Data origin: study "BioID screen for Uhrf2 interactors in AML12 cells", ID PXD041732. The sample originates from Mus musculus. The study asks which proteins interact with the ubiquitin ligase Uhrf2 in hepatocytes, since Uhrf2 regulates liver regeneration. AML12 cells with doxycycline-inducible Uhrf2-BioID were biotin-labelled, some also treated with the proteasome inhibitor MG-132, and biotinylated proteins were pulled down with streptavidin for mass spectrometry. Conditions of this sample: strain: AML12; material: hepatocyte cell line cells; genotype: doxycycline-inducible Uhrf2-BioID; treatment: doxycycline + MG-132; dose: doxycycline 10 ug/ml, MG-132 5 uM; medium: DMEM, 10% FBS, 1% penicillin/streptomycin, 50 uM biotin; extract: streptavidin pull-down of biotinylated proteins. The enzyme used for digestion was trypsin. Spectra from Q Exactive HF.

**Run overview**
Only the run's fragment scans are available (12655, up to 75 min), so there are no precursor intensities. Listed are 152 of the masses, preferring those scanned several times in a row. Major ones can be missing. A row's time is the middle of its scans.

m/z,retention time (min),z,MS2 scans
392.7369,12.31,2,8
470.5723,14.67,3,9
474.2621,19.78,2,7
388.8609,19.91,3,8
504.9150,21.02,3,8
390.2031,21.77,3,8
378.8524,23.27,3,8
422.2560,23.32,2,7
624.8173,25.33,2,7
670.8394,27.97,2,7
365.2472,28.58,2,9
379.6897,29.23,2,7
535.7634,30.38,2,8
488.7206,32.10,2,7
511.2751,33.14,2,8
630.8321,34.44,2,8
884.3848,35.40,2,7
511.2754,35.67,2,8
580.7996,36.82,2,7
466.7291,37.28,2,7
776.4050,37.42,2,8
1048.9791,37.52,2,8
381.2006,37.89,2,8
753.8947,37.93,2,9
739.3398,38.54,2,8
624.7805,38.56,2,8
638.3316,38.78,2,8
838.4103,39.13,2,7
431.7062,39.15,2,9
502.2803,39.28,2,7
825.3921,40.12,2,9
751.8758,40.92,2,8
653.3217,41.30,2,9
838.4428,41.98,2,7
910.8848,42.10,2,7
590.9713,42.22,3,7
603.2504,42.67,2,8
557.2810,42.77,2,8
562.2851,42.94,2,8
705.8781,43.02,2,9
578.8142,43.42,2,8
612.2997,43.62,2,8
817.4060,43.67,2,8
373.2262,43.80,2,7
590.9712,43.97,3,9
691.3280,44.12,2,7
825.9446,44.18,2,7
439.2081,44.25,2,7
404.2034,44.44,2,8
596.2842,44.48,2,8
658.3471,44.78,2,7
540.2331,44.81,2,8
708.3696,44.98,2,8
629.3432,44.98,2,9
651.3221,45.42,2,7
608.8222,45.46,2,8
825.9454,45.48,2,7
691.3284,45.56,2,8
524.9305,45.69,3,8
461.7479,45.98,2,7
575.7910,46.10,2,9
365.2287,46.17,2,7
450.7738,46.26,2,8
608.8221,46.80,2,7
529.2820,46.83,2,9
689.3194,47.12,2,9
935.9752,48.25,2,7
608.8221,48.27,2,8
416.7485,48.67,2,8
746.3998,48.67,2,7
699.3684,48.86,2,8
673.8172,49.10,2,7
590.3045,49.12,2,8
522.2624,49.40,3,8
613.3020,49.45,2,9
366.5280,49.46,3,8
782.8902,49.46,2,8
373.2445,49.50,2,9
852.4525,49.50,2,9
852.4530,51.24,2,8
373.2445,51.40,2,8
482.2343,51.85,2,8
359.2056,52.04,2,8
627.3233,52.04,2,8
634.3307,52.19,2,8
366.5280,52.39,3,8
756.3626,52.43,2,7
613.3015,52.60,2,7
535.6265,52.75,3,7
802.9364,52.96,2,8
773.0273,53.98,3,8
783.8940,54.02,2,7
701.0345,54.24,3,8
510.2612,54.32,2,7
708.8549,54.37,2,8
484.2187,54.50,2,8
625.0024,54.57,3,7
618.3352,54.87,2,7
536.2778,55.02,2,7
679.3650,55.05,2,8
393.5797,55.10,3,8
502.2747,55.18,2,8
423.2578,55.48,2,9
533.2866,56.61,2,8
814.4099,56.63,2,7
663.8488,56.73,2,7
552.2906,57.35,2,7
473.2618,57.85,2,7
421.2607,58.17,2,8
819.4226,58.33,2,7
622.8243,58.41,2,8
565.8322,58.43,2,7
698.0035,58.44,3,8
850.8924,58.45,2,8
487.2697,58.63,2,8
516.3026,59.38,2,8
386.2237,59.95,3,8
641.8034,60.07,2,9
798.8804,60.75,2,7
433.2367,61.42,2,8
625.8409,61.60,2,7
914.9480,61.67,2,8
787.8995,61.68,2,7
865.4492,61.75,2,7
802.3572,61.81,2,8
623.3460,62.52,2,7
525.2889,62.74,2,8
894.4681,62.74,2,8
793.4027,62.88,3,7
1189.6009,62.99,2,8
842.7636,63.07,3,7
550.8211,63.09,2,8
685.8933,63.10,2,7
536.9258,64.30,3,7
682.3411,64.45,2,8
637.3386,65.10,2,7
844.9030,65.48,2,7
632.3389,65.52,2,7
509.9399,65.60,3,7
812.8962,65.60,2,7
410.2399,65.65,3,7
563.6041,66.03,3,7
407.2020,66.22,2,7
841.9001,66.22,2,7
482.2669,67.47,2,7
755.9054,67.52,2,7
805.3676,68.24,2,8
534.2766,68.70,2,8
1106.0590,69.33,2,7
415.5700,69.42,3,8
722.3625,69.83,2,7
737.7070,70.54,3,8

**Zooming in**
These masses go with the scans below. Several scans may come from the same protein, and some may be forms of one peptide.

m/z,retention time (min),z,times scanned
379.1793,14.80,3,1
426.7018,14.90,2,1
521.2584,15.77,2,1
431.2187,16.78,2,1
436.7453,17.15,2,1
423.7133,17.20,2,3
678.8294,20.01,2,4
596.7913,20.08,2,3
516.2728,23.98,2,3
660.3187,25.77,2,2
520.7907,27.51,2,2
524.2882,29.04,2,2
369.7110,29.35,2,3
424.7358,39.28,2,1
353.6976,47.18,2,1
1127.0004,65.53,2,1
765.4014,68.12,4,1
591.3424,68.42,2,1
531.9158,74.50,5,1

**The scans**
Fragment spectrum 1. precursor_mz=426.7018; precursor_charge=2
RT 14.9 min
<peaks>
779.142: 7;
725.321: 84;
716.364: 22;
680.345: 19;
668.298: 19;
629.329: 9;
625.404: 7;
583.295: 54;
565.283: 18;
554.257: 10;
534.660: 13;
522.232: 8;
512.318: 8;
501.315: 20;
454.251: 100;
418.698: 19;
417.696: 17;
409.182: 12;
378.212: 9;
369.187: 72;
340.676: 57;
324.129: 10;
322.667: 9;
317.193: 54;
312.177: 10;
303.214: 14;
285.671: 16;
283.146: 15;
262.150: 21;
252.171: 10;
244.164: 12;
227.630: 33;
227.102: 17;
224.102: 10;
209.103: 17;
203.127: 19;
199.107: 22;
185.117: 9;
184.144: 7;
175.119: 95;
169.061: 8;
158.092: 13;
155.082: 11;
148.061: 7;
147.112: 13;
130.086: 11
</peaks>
Best match: DGPEHAAR [99%]
Marked peaks:
175.119  y(1) +R
317.193  y(3) +AA
454.251  y(4) +H
227.630  y(4)++
583.295  y(5) +E
680.345  y(6) +P
340.676  y(6)++
369.187  y(7)++ +G
158.092  y(1)-NH3
565.283  y(5)-H2O
283.146  y(5)-H2O++
417.696  parent-H2O++
155.082  int(GP)
199.107  int(PE-CO)
209.103  int(HA)
227.102  int(PE)
409.182  int(EHAA)

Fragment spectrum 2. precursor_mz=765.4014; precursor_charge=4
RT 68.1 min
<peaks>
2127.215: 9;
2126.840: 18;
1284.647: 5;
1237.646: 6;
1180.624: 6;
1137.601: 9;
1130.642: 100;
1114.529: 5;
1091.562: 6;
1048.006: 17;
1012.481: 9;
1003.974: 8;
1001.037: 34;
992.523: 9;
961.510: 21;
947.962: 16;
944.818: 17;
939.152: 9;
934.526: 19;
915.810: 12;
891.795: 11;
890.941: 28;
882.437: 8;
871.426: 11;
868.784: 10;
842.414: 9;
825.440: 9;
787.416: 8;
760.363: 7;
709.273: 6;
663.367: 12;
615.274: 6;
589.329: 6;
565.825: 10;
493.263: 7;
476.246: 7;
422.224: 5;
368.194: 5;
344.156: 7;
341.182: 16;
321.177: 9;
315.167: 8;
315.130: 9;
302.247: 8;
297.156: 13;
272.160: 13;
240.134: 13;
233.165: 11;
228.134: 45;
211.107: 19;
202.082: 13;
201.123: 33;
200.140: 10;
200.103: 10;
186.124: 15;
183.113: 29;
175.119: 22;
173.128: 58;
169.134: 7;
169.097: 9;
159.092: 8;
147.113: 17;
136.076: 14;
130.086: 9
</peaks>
Best match: LNSAAQNSSGKPAASSSNQKPVGLTGLATSSK [90%]
Marked peaks:
147.113  y(1) +K
321.177  y(3) +SS
422.224  y(4) +T
493.263  y(5) +A
663.367  y(7) +GL
934.526  y(10) +GLT
1130.642  y(12) +PV
565.825  y(12)++
1001.037  y(21)++
1180.624  y(25)++
787.416  y(25)+++
1237.646  y(26)++ +N
825.440  y(26)+++
891.795  y(28)+++ +AQ
228.134  b(2) +LN
315.167  b(3) +S
130.086  y(1)-NH3
992.523  y(21)-NH3++
211.107  b(2)-NH3
297.156  b(3)-H2O
368.194  b(4)-H2O
200.140  a(2)
169.097  int(PA)
186.124  int(GK)
200.103  int(AQ)
202.082  int(NS)
240.134  int(PAA)
272.160  int(GLT)
344.156  int(NSAA)

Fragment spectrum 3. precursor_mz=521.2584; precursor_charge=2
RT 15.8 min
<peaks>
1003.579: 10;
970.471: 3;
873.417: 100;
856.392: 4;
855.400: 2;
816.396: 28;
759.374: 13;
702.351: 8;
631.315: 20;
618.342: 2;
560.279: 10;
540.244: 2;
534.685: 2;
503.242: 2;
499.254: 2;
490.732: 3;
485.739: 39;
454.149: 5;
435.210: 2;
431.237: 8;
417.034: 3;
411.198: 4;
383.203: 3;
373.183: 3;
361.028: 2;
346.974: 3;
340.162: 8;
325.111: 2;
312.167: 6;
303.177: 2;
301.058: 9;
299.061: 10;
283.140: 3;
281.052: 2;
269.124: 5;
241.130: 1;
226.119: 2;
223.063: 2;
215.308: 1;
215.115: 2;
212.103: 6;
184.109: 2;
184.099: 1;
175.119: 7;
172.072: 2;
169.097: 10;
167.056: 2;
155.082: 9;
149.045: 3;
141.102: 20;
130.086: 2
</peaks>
Best match: APGGGAAEQQR [99%]
Marked peaks:
175.119  y(1) +R
303.177  y(2) +Q
431.237  y(3) +Q
560.279  y(4) +E
631.315  y(5) +A
702.351  y(6) +A
759.374  y(7) +G
816.396  y(8) +G
873.417  y(9) +G
970.471  y(10) +P
485.739  y(10)++
169.097  b(2) +AP
226.119  b(3) +G
283.140  b(4) +G
340.162  b(5) +G
411.198  b(6) +A
855.400  y(9)-H2O
856.392  y(9)-NH3
141.102  a(2)
312.167  a(5)
383.203  a(6)
155.082  int(PG)
172.072  int(GGG)
212.103  int(PGG)
269.124  int(PGGG)

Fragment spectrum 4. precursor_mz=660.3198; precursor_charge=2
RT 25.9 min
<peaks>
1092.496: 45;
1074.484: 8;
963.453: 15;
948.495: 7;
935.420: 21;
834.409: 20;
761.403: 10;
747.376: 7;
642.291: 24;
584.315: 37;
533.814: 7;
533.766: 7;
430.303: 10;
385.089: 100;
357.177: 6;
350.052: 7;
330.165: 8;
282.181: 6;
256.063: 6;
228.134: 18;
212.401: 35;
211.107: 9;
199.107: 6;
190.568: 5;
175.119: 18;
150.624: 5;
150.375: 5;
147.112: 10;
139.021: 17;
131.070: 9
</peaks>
Best match: VQEESYPQSPR [90%]
Marked peaks:
175.119  y(1) +R
584.315  y(5)
747.376  y(6) +Y
834.409  y(7) +S
963.453  y(8) +E
1092.496  y(9) +E
228.134  b(2) +VQ
357.177  b(3) +E
1074.484  y(9)-H2O
211.107  b(2)-NH3

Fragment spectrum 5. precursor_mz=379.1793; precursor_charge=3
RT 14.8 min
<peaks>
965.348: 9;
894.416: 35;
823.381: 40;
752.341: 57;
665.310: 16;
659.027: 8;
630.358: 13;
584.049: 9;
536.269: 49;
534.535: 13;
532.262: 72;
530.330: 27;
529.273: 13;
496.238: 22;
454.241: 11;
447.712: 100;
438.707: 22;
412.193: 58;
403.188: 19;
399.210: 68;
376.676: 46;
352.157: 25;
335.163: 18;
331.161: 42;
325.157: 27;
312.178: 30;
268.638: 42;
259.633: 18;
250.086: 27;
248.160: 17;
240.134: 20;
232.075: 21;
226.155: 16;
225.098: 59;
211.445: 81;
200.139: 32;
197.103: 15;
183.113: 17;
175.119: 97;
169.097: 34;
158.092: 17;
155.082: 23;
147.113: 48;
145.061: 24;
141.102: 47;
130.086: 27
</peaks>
Best match: SGPAASEHSHR [99%]
Marked peaks:
175.119  y(1) +R
312.178  y(2) +H
399.210  y(3) +S
536.269  y(4) +H
268.638  y(4)++
665.310  y(5) +E
752.341  y(6) +S
376.676  y(6)++
823.381  y(7) +A
412.193  y(7)++
894.416  y(8) +A
447.712  y(8)++
496.238  y(9)++ +P
331.161  y(9)+++
145.061  b(2) +SG
158.092  y(1)-NH3
259.633  y(4)-H2O++
403.188  y(7)-H2O++
438.707  y(8)-H2O++
141.102  int(PA-CO)
155.082  int(GP)
169.097  int(PA)
197.103  int(HS-CO)
225.098  int(HS)
240.134  int(PAA)

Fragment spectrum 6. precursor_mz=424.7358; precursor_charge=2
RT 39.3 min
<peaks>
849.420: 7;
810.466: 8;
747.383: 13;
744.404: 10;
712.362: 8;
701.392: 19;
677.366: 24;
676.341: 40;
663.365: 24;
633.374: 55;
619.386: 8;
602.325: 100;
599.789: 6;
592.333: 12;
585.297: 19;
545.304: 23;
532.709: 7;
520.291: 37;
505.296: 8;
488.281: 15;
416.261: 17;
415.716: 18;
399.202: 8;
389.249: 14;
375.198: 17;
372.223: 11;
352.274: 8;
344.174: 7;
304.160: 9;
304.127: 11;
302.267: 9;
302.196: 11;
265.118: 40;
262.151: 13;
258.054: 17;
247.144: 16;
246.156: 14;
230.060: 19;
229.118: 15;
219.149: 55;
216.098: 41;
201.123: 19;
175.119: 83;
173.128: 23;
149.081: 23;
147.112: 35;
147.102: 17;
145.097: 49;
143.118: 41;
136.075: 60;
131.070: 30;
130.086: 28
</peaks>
Best match: FVNIAER [99%]
Marked peaks:
175.119  y(1) +R
304.160  y(2) +E
375.198  y(3) +A
488.281  y(4) +I
602.325  y(5) +N
701.392  y(6) +V
247.144  b(2) +FV
545.304  b(5) +NIA
585.297  y(5)-NH3
219.149  a(2)

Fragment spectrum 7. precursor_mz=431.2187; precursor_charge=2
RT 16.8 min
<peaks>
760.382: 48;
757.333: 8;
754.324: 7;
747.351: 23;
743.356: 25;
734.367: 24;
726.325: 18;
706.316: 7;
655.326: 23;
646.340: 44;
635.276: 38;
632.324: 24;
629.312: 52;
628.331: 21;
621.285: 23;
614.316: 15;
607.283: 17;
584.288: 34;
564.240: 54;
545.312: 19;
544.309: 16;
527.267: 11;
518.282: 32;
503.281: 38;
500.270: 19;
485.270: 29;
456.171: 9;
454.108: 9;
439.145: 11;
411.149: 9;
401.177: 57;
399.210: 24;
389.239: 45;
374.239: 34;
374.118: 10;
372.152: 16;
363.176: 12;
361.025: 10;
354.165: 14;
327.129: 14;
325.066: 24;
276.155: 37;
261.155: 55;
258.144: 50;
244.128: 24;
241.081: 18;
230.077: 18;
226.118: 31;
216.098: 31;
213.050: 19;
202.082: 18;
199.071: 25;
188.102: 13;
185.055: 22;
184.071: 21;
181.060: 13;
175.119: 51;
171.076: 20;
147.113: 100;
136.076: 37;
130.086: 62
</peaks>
Best match: TNQELEK [99%]
Marked peaks:
147.113  y(1) +K
276.155  y(2) +E
389.239  y(3) +L
518.282  y(4) +E
646.340  y(5) +Q
760.382  y(6) +N
216.098  b(2) +TN
130.086  y(1)-NH3
258.144  y(2)-H2O
500.270  y(4)-H2O
628.331  y(5)-H2O
629.312  y(5)-NH3
743.356  y(6)-NH3
199.071  b(2)-NH3
327.129  b(3)-NH3
456.171  b(4)-NH3
188.102  a(2)
372.152  int(NQE)
Probable co-eluting peptide: REDYAAGQSHR/3 at m/z 430.54, with y(1) 175.119, y(3) 399.210, b(3) 401.177, y(4) 527.267, b(4) 564.240, y(5) 584.288, b(5) 635.276, y(6) 655.326, b(6) 706.316

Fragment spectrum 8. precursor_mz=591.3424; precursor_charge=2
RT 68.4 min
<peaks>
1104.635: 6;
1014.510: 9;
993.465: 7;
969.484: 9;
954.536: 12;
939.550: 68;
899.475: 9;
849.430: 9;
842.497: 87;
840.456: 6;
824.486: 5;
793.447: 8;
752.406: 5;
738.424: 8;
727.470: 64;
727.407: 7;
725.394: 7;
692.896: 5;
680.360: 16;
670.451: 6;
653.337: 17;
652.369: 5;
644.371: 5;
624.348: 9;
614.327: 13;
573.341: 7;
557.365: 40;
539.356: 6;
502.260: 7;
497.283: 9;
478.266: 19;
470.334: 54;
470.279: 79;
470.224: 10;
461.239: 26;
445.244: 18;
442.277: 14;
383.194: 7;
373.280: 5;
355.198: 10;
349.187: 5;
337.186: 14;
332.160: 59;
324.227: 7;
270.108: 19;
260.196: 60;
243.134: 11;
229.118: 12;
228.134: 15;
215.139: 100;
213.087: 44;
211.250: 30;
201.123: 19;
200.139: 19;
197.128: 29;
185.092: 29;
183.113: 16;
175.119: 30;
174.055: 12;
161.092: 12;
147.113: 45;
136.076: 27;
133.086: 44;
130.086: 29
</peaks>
Best match: ELPDGLSPLLK [99%]
Marked peaks:
147.113  y(1) +K
260.196  y(2) +L
373.280  y(3) +L
470.334  y(4) +P
557.365  y(5) +S
670.451  y(6) +L
727.470  y(7) +G
842.497  y(8) +D
939.550  y(9) +P
470.279  y(9)++
243.134  b(2) +EL
130.086  y(1)-NH3
539.356  y(5)-H2O
824.486  y(8)-H2O
215.139  a(2)
183.113  int(LS-H2O)
185.092  int(SP)
201.123  int(LS)
213.087  int(PD)
270.108  int(PDG)
324.227  int(PLL)
355.198  int(GLSP)
383.194  int(LPDG)
470.224  int(PDGLS)

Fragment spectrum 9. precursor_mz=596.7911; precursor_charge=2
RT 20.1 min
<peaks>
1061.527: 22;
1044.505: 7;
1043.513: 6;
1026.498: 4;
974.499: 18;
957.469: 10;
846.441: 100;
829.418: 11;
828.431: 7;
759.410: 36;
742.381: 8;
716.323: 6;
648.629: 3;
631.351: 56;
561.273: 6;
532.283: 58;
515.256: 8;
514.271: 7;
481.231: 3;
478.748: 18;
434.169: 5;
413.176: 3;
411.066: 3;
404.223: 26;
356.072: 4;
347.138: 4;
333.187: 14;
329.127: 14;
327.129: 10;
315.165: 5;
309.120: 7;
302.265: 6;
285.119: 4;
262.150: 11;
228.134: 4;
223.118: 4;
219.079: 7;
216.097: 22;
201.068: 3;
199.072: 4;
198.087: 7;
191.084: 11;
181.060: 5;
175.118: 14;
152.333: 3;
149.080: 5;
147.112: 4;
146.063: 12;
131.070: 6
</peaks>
Best match: MSQSQVQAASR [99%]
Marked peaks:
175.118  y(1) +R
262.150  y(2) +S
333.187  y(3) +A
404.223  y(4) +A
532.283  y(5) +Q
631.351  y(6) +V
759.410  y(7) +Q
846.441  y(8) +S
974.499  y(9) +Q
1061.527  y(10) +S
219.079  b(2) +MS
347.138  b(3) +Q
434.169  b(4) +S
514.271  y(5)-H2O
515.256  y(5)-NH3
742.381  y(7)-NH3
828.431  y(8)-H2O
829.418  y(8)-NH3
957.469  y(9)-NH3
478.748  y(9)-H2O++
1043.513  y(10)-H2O
1044.505  y(10)-NH3
201.068  b(2)-H2O
329.127  b(3)-H2O
191.084  a(2)
198.087  int(SQ-H2O)
216.097  int(SQ)
228.134  int(QV)
315.165  int(SQV)

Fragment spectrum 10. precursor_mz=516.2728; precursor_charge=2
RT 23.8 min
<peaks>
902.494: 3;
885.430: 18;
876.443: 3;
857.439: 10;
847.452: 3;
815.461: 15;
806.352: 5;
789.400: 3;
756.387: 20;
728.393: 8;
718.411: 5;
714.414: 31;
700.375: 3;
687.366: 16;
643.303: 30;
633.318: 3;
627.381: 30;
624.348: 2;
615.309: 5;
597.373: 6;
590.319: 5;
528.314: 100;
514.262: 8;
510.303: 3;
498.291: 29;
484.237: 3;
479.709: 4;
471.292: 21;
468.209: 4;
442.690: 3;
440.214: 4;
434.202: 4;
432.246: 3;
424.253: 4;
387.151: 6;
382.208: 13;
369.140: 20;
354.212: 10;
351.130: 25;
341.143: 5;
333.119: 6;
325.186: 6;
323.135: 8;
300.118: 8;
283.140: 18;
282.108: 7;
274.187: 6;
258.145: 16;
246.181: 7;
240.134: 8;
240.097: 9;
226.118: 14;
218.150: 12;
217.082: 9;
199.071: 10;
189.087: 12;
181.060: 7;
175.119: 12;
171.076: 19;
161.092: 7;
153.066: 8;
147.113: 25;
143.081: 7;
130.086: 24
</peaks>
Best match: ESTSVGPQVK [99%]
Marked peaks:
147.113  y(1) +K
246.181  y(2) +V
471.292  y(4) +PQ
528.314  y(5) +G
627.381  y(6) +V
714.414  y(7) +S
815.461  y(8) +T
902.494  y(9) +S
217.082  b(2) +ES
885.430  b(9)
130.086  y(1)-NH3
199.071  b(2)-H2O
300.118  b(3)-H2O
387.151  b(4)-H2O
189.087  a(2)
857.439  a(9)
226.118  int(PQ)
283.140  int(GPQ)
325.186  int(PQV)
382.208  int(VGPQ)

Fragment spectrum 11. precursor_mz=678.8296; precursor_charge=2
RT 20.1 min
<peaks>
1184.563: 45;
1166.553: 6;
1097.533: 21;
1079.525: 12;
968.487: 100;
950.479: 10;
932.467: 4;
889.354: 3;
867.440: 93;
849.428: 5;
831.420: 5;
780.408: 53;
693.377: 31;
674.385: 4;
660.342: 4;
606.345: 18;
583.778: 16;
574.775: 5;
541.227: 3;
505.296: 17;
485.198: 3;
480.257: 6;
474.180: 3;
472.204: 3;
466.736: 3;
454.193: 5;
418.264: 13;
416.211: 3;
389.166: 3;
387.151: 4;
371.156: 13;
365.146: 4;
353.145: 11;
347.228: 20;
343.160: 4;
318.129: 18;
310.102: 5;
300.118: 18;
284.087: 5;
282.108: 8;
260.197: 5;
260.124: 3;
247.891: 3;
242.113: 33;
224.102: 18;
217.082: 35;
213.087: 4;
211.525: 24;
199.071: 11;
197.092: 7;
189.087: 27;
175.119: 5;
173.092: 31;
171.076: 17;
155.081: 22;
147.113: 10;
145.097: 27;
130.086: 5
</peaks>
Best match: ATSETSSSTSASLK [99%]
Marked peaks:
147.113  y(1) +K
260.197  y(2) +L
347.228  y(3) +S
418.264  y(4) +A
505.296  y(5) +S
606.345  y(6) +T
693.377  y(7) +S
780.408  y(8) +S
867.440  y(9) +S
968.487  y(10) +T
1097.533  y(11) +E
1184.563  y(12) +S
173.092  b(2) +AT
260.124  b(3) +S
389.166  b(4) +E
130.086  y(1)-NH3
849.428  y(9)-H2O
950.479  y(10)-H2O
1079.525  y(11)-H2O
1166.553  y(12)-H2O
583.778  y(12)-H2O++
155.081  b(2)-H2O
242.113  b(3)-H2O
371.156  b(4)-H2O
472.204  b(5)-H2O
145.097  a(2)
171.076  int(TS-H2O)
189.087  int(TS)
199.071  int(SE-H2O)
217.082  int(SE)
300.118  int(TSE-H2O)
318.129  int(TSE)

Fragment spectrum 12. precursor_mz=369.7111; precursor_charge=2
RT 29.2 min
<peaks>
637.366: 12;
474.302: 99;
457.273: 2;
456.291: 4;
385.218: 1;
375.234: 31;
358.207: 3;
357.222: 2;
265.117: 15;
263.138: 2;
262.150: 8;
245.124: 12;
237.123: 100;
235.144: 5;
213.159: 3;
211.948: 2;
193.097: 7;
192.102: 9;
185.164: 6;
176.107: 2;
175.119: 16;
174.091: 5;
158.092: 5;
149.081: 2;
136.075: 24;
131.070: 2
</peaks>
Best match: YTGKAAK [25%]; none of these [75%]
Marked peaks:
474.302  y(5)
265.117  b(2) +YT
457.273  y(5)-NH3
237.123  a(2)
358.207  int(TGKA)
136.075  imm. Y

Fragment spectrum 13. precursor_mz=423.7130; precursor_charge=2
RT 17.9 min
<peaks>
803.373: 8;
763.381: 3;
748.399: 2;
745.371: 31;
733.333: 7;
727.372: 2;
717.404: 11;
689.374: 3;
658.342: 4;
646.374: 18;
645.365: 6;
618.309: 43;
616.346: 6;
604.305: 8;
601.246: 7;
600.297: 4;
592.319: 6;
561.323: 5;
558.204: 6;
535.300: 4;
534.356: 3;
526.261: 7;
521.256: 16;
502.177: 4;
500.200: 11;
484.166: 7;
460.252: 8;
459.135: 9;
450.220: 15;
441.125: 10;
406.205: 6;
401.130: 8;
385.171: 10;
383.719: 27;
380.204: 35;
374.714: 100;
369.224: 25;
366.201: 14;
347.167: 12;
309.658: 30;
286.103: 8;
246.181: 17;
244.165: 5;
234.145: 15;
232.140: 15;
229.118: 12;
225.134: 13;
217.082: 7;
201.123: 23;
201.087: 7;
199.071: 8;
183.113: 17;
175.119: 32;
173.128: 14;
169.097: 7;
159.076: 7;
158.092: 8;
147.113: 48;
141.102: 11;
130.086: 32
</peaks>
Best match: IDPASESK [99%]
Marked peaks:
147.113  y(1) +K
234.145  y(2) +S
450.220  y(4) +SE
521.256  y(5) +A
618.309  y(6) +P
309.658  y(6)++
733.333  y(7) +D
229.118  b(2) +ID
130.086  y(1)-NH3
600.297  y(6)-H2O
201.123  a(2)
385.171  int(PASE)

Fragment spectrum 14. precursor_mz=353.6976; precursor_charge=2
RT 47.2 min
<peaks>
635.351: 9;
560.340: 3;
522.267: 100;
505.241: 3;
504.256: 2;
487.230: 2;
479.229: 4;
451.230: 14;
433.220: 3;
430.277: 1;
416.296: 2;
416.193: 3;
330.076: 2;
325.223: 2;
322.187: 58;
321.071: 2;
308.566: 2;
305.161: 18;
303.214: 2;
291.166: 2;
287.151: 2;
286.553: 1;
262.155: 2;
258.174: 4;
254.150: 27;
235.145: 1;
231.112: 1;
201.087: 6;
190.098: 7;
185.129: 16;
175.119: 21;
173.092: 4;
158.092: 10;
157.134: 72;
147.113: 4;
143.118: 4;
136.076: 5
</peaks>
Best match: unassigned

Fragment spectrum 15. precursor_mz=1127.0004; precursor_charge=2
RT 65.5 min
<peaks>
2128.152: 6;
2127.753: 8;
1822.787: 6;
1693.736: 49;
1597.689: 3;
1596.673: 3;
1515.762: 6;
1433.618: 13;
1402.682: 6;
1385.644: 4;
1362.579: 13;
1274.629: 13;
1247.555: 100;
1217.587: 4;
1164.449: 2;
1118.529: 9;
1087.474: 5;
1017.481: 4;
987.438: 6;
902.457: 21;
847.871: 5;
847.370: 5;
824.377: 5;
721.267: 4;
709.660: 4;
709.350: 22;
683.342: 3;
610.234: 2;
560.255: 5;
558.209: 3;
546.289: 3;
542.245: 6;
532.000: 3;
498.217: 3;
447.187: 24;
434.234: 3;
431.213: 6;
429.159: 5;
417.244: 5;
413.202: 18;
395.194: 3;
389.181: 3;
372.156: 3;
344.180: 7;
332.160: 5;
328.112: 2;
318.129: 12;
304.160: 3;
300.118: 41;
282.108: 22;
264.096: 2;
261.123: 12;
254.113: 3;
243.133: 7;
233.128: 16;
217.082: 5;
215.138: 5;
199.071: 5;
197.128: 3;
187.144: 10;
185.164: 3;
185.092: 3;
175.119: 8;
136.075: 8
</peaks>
Best match: DTTLEPYADPYYDYEIER [99%]
Marked peaks:
175.119  y(1) +R
304.160  y(2) +E
417.244  y(3) +I
546.289  y(4) +E
709.350  y(5) +Y
824.377  y(6) +D
987.438  y(7) +Y
1247.555  y(9) +PY
1362.579  y(10) +D
1433.618  y(11) +A
1596.673  y(12) +Y
1693.736  y(13) +P
847.370  y(13)++
1822.787  y(14) +E
217.082  b(2) +DT
318.129  b(3) +T
431.213  b(4) +L
560.255  b(5) +E
199.071  b(2)-H2O
300.118  b(3)-H2O
413.202  b(4)-H2O
542.245  b(5)-H2O
187.144  int(TL-CO)
197.128  int(TL-H2O)
215.138  int(TL)
233.128  int(PY-CO)
243.133  int(LE)
261.123  int(PY)
332.160  int(PYA)
344.180  int(TLE)
447.187  int(PYAD)
136.075  imm. Y
847.871  y(13)++ iso1
1597.689  y(12) iso1

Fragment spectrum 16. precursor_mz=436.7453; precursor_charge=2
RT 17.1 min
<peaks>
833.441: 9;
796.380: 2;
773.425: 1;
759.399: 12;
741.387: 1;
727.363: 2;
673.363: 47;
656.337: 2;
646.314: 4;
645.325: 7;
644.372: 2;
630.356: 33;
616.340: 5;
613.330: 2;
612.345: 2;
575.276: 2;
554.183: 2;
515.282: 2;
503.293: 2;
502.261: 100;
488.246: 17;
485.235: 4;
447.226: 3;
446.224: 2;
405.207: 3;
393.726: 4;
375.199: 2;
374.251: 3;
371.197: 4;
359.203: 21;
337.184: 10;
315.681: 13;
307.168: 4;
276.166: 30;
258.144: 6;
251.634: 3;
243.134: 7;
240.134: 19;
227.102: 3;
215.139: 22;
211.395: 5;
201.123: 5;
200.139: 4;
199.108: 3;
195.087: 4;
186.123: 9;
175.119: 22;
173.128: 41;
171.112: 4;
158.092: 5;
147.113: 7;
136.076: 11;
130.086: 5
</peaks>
Best match: LEKPETR [99%]
Marked peaks:
175.119  y(1) +R
276.166  y(2) +T
405.207  y(3) +E
502.261  y(4) +P
251.634  y(4)++
630.356  y(5) +K
315.681  y(5)++
759.399  y(6) +E
243.134  b(2) +LE
158.092  y(1)-NH3
485.235  y(4)-NH3
612.345  y(5)-H2O
613.330  y(5)-NH3
307.168  y(5)-NH3++
741.387  y(6)-H2O
371.197  y(6)-H2O++
215.139  a(2)
199.108  int(PE-CO)
227.102  int(PE)
Probable co-eluting peptide: SLGKEPSR/2 at m/z 437.24, with b(2) 201.123, b(3) 258.144, y(3) 359.203, y(4) 488.246, b(5) 515.282, y(5) 616.340, y(6) 673.363

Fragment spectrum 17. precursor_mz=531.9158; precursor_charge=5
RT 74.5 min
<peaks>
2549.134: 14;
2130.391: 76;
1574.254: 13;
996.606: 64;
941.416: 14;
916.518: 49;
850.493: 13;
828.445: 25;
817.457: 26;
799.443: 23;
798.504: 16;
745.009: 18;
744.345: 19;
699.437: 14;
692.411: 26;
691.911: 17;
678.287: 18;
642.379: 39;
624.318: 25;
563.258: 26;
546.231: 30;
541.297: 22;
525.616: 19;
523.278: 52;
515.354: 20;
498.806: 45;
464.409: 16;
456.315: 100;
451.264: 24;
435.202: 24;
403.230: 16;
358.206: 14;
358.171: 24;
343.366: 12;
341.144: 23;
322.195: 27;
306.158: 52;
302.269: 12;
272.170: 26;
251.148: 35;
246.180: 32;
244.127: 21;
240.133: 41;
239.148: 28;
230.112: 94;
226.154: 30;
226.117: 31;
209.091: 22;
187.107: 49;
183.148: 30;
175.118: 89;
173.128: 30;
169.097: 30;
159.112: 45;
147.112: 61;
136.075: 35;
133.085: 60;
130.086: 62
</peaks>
Best match: TQKPPQKPAPTVVSVTPTVKDPLVK [90%]
Marked peaks:
147.112  y(1) +K
246.180  y(2) +V
456.315  y(4) +PL
699.437  y(6) +KD
798.504  y(7) +V
996.606  y(9) +PT
498.806  y(9)++
642.379  y(12)++ +SVT
691.911  y(13)++ +V
230.112  b(2) +TQ
358.206  b(3) +K
130.086  y(1)-NH3
451.264  int(QKPP)
541.297  int(PTVKD)
692.411  y(13)++ iso1

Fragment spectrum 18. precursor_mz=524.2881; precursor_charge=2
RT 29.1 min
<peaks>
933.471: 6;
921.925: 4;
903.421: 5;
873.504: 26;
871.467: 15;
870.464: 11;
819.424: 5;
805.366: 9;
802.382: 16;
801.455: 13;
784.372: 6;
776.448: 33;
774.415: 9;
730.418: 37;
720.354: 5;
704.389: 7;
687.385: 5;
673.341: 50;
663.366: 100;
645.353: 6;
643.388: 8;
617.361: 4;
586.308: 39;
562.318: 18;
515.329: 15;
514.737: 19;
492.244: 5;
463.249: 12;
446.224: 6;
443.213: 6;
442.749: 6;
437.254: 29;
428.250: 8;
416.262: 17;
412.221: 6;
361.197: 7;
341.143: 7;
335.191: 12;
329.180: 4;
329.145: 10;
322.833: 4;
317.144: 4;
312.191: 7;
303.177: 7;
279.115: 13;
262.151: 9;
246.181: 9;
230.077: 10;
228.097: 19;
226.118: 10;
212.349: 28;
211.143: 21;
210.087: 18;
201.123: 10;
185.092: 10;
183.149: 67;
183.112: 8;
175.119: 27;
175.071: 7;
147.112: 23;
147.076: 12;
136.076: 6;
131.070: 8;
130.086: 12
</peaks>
Best match: SSPITVQTSK [99%]
Marked peaks:
147.112  y(1) +K
335.191  y(3) +TS
463.249  y(4) +Q
562.318  y(5) +V
663.366  y(6) +T
776.448  y(7) +I
873.504  y(8) +P
437.254  y(8)++
175.071  b(2) +SS
130.086  y(1)-NH3
446.224  y(4)-NH3
645.353  y(6)-H2O
428.250  y(8)-H2O++
147.076  a(2)
312.191  int(PIT)
329.180  int(TVQ)
Probable co-eluting peptide: GSTASQVLQR/2 at m/z 523.78, with y(1) 175.119, y(2) 303.177, b(4) 317.144, y(3) 416.262, y(4) 515.329, y(5) 643.388, y(6) 730.418, y(7) 801.455

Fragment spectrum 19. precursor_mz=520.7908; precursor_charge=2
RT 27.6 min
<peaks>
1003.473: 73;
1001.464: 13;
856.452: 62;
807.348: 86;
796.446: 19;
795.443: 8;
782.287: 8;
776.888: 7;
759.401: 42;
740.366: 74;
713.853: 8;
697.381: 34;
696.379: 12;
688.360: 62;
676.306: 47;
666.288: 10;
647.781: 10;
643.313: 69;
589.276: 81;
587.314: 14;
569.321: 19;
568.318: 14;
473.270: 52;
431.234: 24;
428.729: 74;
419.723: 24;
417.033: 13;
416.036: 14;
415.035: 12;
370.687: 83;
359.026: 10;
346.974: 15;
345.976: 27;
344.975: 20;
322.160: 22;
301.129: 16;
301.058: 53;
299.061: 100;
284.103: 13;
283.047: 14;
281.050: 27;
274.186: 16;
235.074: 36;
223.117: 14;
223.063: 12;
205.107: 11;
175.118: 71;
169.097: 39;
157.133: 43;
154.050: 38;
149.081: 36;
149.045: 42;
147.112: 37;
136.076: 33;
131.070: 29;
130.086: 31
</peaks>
Best match: AIPATNPATGK [99%]
Marked peaks:
147.112  y(1) +K
473.270  y(5)
587.314  y(6) +N
688.360  y(7) +T
759.401  y(8) +A
856.452  y(9) +P
428.729  y(9)++
130.086  y(1)-NH3
419.723  y(9)-H2O++
157.133  a(2)

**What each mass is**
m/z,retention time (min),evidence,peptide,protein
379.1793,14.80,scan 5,SGPAASEHSHR,Dvl3
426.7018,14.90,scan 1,DGPEHAAR,Dvl3
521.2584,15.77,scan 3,APGGGAAEQQR,Cbx2
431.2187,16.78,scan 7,TNQELEK,Racgap1
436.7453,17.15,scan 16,LEKPETR,Ints12
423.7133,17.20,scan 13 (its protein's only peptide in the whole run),IDPASESK,Foxk2 (rests on one peptide)
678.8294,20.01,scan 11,ATSETSSSTSASLK,Ints12
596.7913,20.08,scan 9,MSQSQVQAASR,Cbx2
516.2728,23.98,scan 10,ESTSVGPQVK,Zc3h18
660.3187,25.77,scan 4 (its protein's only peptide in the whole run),VQEESYPQSPR,Bclaf3 (rests on one peptide)
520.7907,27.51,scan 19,AIPATNPATGK,Cbx2
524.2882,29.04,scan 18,SSPITVQTSK,Ints12
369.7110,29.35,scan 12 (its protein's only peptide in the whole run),YTGKAAK (only a guess),"Dnah8, if the peptide is right (rests on one peptide)"
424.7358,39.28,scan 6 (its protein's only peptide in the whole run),FVNIAER,Kdm4a (rests on one peptide)
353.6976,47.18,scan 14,unknown,-
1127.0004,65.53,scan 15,DTTLEPYADPYYDYEIER,Zc3h18
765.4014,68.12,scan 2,LNSAAQNSSGKPAASSSNQKPVGLTGLATSSK,Ints12
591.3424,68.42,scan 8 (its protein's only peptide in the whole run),ELPDGLSPLLK,Cdc42ep2 (rests on one peptide)
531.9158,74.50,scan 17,TQKPPQKPAPTVVSVTPTVKDPLVK,Ints12

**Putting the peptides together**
- Scans 1 and 5: 2 peptides of Segment polarity protein dishevelled homolog DVL-3 (Dvl3, Q61062). These scans cover residues 150-157 and 625-635 of its 716 residues.
- Scans 2, 11, 16, 17 and 18: 5 peptides of Integrator complex subunit 12 (Ints12, Q9D168). These scans cover residues 119-135, 222-246, 309-340 and 419-432 of its 461 residues.
- Scans 3, 9 and 19: 3 peptides of Chromobox protein homolog 2 (Cbx2, P30658). These scans cover residues 263-273, 312-322 and 367-377 of its 519 residues.
- Scans 10 and 15: 2 peptides of Zinc finger CCCH domain-containing protein 18 (Zc3h18, Q0P678). These scans cover residues 357-374 and 497-506 of its 948 residues.